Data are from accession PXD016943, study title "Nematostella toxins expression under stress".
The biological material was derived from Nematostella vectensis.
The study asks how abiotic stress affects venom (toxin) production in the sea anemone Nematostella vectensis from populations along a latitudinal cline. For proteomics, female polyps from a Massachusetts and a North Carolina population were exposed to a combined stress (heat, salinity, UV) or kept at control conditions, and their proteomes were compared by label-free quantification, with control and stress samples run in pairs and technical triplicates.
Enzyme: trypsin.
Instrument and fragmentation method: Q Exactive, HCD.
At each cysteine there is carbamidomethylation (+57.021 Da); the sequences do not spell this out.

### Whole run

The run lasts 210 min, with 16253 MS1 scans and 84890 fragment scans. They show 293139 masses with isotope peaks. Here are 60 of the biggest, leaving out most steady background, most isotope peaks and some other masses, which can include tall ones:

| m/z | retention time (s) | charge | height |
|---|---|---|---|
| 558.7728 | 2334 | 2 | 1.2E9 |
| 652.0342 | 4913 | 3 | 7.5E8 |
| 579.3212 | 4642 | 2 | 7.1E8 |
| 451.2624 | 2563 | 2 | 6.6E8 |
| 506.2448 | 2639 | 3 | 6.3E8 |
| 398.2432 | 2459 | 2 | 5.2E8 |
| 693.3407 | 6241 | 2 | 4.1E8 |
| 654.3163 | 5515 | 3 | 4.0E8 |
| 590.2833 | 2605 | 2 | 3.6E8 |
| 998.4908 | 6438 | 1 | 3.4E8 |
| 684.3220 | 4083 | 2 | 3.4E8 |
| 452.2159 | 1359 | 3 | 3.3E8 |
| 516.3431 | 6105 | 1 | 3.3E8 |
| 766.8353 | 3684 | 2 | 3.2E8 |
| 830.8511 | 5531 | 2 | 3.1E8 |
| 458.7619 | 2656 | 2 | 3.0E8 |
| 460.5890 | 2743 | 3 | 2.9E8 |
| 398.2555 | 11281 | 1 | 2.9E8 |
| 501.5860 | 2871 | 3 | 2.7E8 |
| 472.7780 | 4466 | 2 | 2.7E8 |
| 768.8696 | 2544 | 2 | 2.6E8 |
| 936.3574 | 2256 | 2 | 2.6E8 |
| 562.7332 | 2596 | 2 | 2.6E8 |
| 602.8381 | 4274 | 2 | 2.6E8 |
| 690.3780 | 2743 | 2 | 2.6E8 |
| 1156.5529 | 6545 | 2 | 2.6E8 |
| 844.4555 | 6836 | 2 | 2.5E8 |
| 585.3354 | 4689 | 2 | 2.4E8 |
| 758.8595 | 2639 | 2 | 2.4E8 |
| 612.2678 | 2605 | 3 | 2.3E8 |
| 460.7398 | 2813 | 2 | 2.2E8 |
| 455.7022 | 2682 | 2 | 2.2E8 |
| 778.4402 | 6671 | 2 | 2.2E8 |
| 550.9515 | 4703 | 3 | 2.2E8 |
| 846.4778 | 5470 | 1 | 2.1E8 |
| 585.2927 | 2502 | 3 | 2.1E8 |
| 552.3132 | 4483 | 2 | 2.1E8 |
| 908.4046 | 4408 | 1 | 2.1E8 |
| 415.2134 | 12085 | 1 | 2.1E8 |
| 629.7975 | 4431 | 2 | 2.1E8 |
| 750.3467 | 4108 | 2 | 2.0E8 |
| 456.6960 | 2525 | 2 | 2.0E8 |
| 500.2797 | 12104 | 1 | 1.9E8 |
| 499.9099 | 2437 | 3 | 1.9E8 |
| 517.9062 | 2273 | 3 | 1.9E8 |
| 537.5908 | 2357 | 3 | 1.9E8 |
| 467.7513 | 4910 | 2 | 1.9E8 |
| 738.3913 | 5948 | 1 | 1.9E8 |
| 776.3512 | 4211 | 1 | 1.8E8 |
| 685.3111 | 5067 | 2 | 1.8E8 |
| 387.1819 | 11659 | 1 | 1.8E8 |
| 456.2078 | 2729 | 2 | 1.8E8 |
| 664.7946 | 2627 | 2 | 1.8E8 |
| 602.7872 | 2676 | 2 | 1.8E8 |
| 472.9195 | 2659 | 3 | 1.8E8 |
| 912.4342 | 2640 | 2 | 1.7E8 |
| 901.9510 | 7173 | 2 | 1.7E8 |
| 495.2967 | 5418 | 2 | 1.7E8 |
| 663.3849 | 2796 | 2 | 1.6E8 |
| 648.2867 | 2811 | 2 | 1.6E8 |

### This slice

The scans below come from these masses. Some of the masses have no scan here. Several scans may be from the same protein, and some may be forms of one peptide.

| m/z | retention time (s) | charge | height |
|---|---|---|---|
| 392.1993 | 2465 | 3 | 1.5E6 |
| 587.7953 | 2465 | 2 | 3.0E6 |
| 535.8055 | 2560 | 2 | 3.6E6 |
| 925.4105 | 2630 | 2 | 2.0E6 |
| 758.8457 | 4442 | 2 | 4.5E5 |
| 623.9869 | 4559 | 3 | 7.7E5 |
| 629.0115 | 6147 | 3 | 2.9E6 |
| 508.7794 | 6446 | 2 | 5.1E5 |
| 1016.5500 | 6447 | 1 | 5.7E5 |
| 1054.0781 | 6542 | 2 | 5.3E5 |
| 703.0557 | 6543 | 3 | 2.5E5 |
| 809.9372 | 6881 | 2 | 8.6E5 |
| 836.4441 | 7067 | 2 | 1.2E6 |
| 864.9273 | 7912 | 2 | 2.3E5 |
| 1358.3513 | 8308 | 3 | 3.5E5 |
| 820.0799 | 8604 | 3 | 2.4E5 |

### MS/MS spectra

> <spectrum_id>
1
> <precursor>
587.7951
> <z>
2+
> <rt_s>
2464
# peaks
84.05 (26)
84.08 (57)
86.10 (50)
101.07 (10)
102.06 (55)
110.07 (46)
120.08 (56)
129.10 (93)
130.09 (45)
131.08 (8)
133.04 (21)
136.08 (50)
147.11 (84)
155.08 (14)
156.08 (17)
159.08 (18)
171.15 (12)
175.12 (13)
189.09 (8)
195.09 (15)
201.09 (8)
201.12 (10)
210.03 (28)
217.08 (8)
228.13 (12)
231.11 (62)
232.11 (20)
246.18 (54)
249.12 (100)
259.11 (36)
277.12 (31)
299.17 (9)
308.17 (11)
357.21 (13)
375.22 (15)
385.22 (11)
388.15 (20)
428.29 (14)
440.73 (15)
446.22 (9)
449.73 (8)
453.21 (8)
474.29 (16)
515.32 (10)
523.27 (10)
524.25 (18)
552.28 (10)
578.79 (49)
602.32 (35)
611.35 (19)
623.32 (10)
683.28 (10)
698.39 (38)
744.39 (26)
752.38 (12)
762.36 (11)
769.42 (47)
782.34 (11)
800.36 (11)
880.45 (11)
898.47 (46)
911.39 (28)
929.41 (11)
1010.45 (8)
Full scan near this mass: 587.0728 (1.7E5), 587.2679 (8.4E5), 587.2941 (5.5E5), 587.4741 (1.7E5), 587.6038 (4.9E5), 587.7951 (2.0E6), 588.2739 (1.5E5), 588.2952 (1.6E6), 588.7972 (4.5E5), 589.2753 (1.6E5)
Explained peaks:
y1	147.11
y2	246.18
y3	375.22
y4	474.29
y5	611.35
y6	698.39
y7	769.42
y7^2+	385.22
y8	898.47
y8^2+	449.73
y9^2+	523.27
b2	277.12
b7	800.36
b8	929.41
y1-H2O	129.10
y1-NH3	130.09
y3-H2O	357.21
y8-H2O	880.45
y8-H2O^2+	440.73
b2-H2O	259.11
b3-H2O	388.15
b6-H2O	683.28
b7-H2O	782.34
b8-H2O	911.39
a1	102.06
a2	249.12
p-H2O^2+	578.79
AS-CO internal	131.08
AS internal	159.08
EA internal	201.09
SHVE internal	453.21
immonium E-H2O	84.05
immonium K-NH3	84.08
immonium H	110.07
immonium F	120.08
Call: EFEASHVEVK
Confidence in the match: 0.99
Source protein: BolA-like protein 2 (NEMVEDRAFT_v1g237640, A7T105)

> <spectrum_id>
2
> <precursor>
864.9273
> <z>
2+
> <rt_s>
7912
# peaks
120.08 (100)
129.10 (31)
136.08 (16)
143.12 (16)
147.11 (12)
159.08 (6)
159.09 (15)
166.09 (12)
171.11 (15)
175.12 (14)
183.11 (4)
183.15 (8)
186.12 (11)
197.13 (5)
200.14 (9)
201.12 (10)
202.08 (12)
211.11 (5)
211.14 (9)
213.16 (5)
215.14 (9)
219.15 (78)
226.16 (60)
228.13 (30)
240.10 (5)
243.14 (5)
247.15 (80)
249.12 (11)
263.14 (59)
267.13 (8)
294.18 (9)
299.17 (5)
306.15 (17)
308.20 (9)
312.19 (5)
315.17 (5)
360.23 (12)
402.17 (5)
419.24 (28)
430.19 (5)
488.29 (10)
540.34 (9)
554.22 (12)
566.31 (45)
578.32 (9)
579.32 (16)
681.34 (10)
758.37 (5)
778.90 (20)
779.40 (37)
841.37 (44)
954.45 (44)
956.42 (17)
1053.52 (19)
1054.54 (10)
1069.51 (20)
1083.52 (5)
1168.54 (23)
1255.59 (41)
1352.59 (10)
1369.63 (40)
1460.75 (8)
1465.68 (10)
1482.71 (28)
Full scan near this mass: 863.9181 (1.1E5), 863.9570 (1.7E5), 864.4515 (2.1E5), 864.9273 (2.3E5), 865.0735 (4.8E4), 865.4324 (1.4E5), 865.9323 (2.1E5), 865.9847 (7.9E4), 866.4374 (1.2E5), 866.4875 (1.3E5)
Explained peaks:
y1	175.12
y3	419.24
y4	566.31
y5	681.34
y6	841.37
y7	954.45
y8	1053.52
y9	1168.54
y10	1255.59
y11	1369.63
y12	1482.71
b2	247.15
b3	360.23
y12-NH3	1465.68
b7-NH3	758.37
a2	219.15
LN-CO internal	200.14
NS internal	202.08
VL internal	213.16
LN internal	228.13
LNS internal	315.17
LNSD internal	430.19
immonium F	120.08
Call: FVLNSDVICDFPFR
Confidence in the match: 0.99
Source protein: mannose-1-phosphate guanylyltransferase (NEMVEDRAFT_v1g162365, A7RT58)

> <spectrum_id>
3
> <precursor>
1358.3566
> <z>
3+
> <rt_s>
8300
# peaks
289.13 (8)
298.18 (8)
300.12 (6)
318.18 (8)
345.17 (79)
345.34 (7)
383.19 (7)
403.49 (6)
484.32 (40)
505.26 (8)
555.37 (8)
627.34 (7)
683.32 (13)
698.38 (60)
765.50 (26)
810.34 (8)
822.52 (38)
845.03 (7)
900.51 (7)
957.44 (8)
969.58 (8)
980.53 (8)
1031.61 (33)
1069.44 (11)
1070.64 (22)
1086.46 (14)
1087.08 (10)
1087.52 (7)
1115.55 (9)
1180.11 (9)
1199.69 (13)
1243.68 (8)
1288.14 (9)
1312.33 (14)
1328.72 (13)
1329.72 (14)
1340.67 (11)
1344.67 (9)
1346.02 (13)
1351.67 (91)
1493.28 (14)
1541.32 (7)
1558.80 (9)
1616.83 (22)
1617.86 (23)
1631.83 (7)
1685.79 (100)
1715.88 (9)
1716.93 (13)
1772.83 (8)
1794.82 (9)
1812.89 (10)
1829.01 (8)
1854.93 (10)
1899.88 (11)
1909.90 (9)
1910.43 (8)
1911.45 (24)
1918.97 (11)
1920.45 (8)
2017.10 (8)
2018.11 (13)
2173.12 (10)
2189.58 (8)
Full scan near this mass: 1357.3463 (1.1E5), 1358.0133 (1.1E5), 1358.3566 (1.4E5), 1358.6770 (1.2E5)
Explained peaks: none
Call: no confident match

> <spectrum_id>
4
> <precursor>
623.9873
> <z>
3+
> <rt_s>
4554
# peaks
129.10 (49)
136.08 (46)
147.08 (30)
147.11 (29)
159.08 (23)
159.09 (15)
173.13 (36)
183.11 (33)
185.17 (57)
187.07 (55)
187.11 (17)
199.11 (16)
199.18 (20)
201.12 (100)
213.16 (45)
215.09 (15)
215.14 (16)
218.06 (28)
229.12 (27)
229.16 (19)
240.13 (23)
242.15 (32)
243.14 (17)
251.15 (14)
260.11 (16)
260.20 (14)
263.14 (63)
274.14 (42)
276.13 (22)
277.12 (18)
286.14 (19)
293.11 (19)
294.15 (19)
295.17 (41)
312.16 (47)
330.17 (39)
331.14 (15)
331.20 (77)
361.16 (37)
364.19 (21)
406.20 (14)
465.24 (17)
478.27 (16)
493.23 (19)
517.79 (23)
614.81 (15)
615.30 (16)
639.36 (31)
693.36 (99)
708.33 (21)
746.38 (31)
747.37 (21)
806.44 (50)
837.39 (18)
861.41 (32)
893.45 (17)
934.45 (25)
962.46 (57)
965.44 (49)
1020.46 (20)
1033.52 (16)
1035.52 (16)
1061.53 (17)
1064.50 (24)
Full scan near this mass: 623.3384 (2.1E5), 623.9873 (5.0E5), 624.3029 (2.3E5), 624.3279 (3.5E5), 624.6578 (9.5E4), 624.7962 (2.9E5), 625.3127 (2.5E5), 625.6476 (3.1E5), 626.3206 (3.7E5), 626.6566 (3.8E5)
Explained peaks:
y1	147.11
y3	331.20
y4	478.27
y7	693.36
y8	806.44
b2	251.15
b6	708.33
b7	837.39
b8	965.44
b9	1064.50
y1-H2O	129.10
LGA internal	242.15
Call: LHAQEEEQVLGASFPSK
Confidence in the match: 0.99
Source protein: Transketolase-like pyrimidine-binding domain-containing protein (NEMVEDRAFT_v1g183837, A7RZQ9)

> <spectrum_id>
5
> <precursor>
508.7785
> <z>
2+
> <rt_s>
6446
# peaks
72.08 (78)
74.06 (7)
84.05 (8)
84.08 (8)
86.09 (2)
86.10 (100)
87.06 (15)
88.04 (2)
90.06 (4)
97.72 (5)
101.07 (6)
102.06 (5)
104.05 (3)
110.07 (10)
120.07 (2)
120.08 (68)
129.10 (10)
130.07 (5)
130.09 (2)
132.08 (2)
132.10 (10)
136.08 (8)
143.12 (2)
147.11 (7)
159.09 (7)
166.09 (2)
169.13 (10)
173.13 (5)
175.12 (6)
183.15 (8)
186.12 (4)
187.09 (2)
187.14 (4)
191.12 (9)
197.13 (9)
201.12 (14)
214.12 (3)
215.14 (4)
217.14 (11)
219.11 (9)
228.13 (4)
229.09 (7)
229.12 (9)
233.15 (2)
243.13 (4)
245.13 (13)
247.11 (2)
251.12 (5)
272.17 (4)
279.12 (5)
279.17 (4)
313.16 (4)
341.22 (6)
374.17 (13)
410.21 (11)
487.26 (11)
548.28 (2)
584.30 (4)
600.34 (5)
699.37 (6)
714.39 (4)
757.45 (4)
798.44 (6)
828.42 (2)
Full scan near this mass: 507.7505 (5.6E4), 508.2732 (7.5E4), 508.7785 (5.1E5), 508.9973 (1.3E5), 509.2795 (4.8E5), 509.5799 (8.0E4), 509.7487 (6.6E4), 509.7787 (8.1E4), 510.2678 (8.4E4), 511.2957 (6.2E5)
Explained peaks:
y1	147.11
y5	699.37
y6	798.44
b2	219.11
y1-H2O	129.10
y1-NH3	130.09
a2	191.12
immonium V	72.08
immonium E-H2O	84.05
immonium K-NH3	84.08
immonium L/I	86.10
immonium E	102.06
immonium F	120.08
immonium Y	136.08
Call: FAVFEYLK
Confidence in the match: 0.85
Source protein: Citrate transport protein (NEMVEDRAFT_v1g237474, A7SSE4)

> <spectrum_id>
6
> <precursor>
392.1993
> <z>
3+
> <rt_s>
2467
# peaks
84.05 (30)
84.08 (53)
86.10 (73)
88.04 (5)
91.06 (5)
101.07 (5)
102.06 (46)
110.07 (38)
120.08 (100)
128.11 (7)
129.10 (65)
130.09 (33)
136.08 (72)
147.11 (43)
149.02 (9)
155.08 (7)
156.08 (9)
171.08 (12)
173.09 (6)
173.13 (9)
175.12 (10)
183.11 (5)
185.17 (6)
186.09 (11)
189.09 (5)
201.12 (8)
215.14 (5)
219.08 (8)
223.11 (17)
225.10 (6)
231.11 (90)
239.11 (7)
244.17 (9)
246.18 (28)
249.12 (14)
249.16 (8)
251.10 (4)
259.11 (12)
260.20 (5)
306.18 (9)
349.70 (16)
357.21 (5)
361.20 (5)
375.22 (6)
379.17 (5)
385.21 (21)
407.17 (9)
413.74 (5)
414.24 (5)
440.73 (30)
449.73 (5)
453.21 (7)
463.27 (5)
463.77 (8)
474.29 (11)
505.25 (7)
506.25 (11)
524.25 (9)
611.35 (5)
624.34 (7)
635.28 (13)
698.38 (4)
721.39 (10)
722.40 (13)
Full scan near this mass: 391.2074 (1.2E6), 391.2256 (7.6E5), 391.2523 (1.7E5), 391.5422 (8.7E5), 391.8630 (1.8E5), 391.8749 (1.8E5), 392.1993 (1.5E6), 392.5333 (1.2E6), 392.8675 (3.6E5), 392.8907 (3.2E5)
Same neutral mass as scan 1, in a different charge state and at about the same time. The peaks in common include scan 1's y1, y2, y3, y4, y5, y6, y7^2+ and y8^2+.
Explained peaks:
y1	147.11
y2	246.18
y3	375.22
y4	474.29
y5	611.35
y5^2+	306.18
y6	698.38
y6^2+	349.70
y7^2+	385.21
y8^2+	449.73
y1-H2O	129.10
y1-NH3	130.09
y3-H2O	357.21
y8-H2O^2+	440.73
b2-H2O	259.11
a1	102.06
a2	249.12
immonium E-H2O	84.05
immonium K-NH3	84.08
immonium H	110.07
immonium F	120.08
Call: EFEASHVEVK
Confidence in the match: 0.99
Source protein: BolA-like protein 2 (NEMVEDRAFT_v1g237640, A7T105)

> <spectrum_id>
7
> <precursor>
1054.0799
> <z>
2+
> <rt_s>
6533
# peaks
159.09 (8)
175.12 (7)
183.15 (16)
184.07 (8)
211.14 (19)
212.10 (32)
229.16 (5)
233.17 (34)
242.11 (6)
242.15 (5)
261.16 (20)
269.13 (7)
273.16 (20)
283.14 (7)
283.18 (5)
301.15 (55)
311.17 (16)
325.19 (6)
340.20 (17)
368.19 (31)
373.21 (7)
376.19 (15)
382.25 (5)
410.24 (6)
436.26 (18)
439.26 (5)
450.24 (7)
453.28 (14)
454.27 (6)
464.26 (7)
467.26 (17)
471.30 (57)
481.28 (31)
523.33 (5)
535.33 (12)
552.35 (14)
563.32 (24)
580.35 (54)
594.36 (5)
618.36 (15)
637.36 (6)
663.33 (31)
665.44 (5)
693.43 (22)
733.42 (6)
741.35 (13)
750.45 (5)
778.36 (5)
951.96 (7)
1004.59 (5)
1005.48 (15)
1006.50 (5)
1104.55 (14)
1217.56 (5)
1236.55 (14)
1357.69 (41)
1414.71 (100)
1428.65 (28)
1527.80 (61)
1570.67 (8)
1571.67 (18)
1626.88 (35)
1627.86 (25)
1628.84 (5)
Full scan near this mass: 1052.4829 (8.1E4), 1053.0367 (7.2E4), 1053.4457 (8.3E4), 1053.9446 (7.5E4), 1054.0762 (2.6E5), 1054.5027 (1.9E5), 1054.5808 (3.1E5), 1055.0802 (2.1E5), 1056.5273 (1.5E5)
Explained peaks:
y1	175.12
y6	663.33
y9	1005.48
y10	1104.55
y13	1357.69
y14	1414.71
y15	1527.80
y16	1626.88
b5	481.28
b6	580.35
b7	693.43
b8	750.45
b5-NH3	464.26
b6-NH3	563.32
a5	453.28
a6	552.35
a7	665.44
PN internal	212.10
GPN internal	269.13
PNV internal	311.17
IGPG internal	325.19
GPNV internal	368.19
PNVV internal	410.24
PNVVI internal	523.33
Call: IGPNVVIGPGVVVQDGACLSR
Confidence in the match: 0.90
Source protein: mannose-1-phosphate guanylyltransferase (NEMVEDRAFT_v1g162365, A7RT58)

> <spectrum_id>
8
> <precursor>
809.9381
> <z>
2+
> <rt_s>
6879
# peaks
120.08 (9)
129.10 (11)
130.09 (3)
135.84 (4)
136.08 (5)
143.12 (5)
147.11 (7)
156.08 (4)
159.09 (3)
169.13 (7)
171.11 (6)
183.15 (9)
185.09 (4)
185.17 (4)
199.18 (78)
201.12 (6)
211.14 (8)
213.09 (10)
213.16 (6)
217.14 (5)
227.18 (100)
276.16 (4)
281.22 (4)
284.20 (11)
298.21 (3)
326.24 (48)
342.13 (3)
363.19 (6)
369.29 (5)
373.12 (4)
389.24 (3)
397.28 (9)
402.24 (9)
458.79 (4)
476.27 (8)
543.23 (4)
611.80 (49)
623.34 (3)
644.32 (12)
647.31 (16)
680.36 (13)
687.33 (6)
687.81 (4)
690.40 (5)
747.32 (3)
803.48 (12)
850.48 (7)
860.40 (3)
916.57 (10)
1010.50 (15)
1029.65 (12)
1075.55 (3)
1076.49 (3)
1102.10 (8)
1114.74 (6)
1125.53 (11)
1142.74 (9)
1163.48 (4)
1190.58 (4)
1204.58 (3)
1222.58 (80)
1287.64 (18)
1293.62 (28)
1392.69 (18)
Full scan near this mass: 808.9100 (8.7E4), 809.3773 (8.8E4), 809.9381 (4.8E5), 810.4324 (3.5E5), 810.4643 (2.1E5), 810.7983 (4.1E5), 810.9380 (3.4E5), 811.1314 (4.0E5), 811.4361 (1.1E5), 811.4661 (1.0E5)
Explained peaks:
y1	147.11
y2	276.16
y3	363.19
y4	476.27
y5	623.34
y6	680.36
y8	850.48
y9	1010.50
y10	1125.53
y11	1222.58
y11^2+	611.80
y12	1293.62
y12^2+	647.31
y13	1392.69
b2	227.18
b3	326.24
b4	397.28
y1-H2O	129.10
y1-NH3	130.09
y11-H2O	1204.58
a2	199.18
a4	369.29
VA-CO internal	143.12
VA internal	171.11
PD-CO internal	185.09
IV-CO internal	185.17
LS internal	201.12
PD internal	213.09
IV internal	213.16
IVA internal	284.20
PDC internal	373.12
PDCGL internal	543.23
immonium F	120.08
Call: LIVAPDCGLGFLSEK
Confidence in the match: 0.99
Source protein: Cobalamin-independent methionine synthase MetE C-terminal/archaeal domain-containing protein (NEMVEDRAFT_v1g238554, A7RIK3)

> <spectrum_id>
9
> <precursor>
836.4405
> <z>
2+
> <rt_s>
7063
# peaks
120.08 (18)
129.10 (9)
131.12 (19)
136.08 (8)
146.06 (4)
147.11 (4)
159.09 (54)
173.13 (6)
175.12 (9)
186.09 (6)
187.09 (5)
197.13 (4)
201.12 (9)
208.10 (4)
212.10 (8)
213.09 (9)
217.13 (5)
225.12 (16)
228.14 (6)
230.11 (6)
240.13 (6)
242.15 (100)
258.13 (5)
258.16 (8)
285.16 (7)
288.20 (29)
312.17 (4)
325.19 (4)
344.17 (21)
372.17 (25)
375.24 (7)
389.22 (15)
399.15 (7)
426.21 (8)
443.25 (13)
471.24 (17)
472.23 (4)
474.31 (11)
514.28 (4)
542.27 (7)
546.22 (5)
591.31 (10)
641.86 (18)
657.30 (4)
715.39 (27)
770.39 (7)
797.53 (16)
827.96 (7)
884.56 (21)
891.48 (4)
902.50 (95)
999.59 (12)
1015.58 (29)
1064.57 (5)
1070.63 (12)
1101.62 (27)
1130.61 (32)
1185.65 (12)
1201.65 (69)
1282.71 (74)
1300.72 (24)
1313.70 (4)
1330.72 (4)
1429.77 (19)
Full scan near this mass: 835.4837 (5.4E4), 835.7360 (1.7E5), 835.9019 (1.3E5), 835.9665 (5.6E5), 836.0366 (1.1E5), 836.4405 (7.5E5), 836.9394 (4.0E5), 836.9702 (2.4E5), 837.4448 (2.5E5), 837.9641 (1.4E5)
Explained peaks:
y1	175.12
y2	288.20
y5	591.31
y8	902.50
y9	1015.58
y10	1130.61
y11	1201.65
y12	1300.72
b3	186.09
b4	372.17
b5	471.24
b6	542.27
b7	657.30
b8	770.39
y12-H2O	1282.71
y12-H2O^2+	641.86
a4	344.17
a6	514.28
AW internal	258.13
immonium W	159.09
Call: GGAWVADLPTITSDIR
Confidence in the match: 0.90
Source protein: Cobalamin-independent methionine synthase MetE C-terminal/archaeal domain-containing protein (NEMVEDRAFT_v1g238554, A7RIK3)

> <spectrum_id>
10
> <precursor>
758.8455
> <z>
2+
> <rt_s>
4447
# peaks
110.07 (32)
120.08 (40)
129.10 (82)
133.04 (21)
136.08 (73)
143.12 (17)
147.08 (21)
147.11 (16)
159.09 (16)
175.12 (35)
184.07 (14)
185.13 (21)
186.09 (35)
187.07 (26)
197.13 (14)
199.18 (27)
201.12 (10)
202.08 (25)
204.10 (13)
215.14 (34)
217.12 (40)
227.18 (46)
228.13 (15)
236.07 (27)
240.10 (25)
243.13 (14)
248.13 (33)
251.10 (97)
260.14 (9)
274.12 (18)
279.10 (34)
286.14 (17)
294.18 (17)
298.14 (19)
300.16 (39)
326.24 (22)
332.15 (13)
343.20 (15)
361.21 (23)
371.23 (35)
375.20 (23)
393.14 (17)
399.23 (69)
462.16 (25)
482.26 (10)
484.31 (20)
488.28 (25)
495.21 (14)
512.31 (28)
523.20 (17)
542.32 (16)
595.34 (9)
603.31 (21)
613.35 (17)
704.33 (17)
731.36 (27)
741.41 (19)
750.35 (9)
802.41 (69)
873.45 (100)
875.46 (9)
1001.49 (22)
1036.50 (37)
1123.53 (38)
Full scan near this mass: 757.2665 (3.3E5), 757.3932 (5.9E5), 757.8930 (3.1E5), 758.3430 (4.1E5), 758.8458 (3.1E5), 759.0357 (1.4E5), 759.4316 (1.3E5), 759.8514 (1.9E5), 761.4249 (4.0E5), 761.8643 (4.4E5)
Explained peaks:
y1	175.12
y3	375.20
y4	488.28
y5	603.31
y6	731.36
y7	802.41
y8	873.45
y9	1036.50
y10	1123.53
b2	279.10
b3	393.14
b4-H2O	462.16
a2	251.10
DIA internal	300.16
immonium Y	136.08
Call: DYNSYAAQDIAER selected as M+1
Confidence in the match: 0.99
Source protein: Cobalamin-independent methionine synthase MetE C-terminal/archaeal domain-containing protein (NEMVEDRAFT_v1g238554, A7RIK3)

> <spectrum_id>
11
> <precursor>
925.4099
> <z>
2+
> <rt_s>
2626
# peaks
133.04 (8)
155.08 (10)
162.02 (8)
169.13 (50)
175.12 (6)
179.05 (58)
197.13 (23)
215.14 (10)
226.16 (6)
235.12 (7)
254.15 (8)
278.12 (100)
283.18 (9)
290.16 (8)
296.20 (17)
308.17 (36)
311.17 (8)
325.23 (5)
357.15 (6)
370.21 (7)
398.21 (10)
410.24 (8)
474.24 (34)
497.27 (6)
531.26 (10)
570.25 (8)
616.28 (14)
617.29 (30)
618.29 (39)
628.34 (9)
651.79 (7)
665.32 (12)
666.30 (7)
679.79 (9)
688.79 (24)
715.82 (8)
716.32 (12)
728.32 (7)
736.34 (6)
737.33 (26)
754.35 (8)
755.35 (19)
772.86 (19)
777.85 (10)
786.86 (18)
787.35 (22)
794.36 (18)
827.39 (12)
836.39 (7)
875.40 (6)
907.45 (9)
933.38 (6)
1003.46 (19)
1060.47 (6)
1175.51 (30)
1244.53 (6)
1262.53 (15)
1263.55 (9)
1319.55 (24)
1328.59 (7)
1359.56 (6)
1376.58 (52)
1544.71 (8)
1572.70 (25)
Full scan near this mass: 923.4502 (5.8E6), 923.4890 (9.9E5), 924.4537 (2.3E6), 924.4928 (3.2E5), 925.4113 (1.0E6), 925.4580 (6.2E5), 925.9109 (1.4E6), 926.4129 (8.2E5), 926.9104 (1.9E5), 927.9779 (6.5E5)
Explained peaks: none
Call: not identified

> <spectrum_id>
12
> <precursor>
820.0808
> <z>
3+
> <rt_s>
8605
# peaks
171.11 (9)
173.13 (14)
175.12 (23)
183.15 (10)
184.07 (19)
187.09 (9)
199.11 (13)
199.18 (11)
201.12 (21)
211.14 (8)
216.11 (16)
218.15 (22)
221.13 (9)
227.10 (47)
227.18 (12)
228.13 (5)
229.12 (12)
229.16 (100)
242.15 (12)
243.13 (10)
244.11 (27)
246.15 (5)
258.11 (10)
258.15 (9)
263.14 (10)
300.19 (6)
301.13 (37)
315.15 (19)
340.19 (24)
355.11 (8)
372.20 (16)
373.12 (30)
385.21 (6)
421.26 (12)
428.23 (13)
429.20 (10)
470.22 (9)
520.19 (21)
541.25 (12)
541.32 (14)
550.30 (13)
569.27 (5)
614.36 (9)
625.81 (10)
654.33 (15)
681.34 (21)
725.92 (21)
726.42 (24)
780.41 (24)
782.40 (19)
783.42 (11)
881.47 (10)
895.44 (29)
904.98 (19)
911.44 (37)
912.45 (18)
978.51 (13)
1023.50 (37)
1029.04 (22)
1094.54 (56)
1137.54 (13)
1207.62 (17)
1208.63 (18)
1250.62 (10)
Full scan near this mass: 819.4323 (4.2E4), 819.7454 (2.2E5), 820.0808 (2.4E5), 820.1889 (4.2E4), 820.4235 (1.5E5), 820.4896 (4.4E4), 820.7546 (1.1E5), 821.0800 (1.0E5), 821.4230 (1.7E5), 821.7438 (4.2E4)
Explained peaks:
y1	175.12
y3	421.26
y4	550.30
y5	681.34
y6	780.41
y7	895.44
y8	1023.50
y9	1094.54
y10	1207.62
b5	470.22
b6	541.25
b7	654.33
b8	782.40
b9	911.44
b11	1137.54
b11^2+	569.27
b12	1250.62
b12^2+	625.81
PEL internal	340.19
y10 13C	1208.63
Call: GGHFAALQEPELLAQDVMEFVR selected as M+1
Confidence in the match: 0.90
Source protein: microsomal epoxide hydrolase (NEMVEDRAFT_v1g141685, A7T1E2)

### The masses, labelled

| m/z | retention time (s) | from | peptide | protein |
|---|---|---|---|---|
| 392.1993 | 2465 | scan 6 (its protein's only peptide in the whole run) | EFEASHVEVK | BolA-like protein 2 (A7T105) (rests on one peptide) |
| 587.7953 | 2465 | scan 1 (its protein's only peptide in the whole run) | EFEASHVEVK | BolA-like protein 2 (A7T105) (rests on one peptide) |
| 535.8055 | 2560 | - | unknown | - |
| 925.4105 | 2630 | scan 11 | unknown | - |
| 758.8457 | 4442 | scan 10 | DYNSYAAQDIAER selected as M+1 | Cobalamin-independent methionine synthase MetE C-terminal/archaeal domain-containing protein (A7RIK3) |
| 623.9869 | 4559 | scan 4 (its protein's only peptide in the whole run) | LHAQEEEQVLGASFPSK | Transketolase-like pyrimidine-binding domain-containing protein (A7RZQ9) (rests on one peptide) |
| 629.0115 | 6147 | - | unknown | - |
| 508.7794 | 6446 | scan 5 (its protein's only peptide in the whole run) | FAVFEYLK | Citrate transport protein (A7SSE4) (rests on one peptide) |
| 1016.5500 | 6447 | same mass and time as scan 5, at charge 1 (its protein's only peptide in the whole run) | FAVFEYLK | Citrate transport protein (A7SSE4) (rests on one peptide) |
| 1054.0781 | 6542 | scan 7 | IGPNVVIGPGVVVQDGACLSR | mannose-1-phosphate guanylyltransferase (A7RT58) |
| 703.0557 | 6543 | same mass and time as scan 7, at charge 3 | IGPNVVIGPGVVVQDGACLSR | mannose-1-phosphate guanylyltransferase (A7RT58) |
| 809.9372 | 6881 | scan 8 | LIVAPDCGLGFLSEK | Cobalamin-independent methionine synthase MetE C-terminal/archaeal domain-containing protein (A7RIK3) |
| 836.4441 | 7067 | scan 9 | GGAWVADLPTITSDIR | Cobalamin-independent methionine synthase MetE C-terminal/archaeal domain-containing protein (A7RIK3) |
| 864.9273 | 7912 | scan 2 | FVLNSDVICDFPFR | mannose-1-phosphate guanylyltransferase (A7RT58) |
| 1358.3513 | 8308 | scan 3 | unknown | - |
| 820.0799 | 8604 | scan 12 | GGHFAALQEPELLAQDVMEFVR selected as M+1 | microsomal epoxide hydrolase (A7T1E2) |

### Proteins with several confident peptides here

- Scans 2 and 7: 2 peptides of mannose-1-phosphate guanylyltransferase (NEMVEDRAFT_v1g162365, A7RT58). These scans cover residues 105-118 and 268-288 of its 360 residues.
- Scans 8, 9 and 10: 3 peptides of Cobalamin-independent methionine synthase MetE C-terminal/archaeal domain-containing protein (NEMVEDRAFT_v1g238554, A7RIK3). These scans cover residues 31-43, 99-114 and 315-329 of its 345 residues.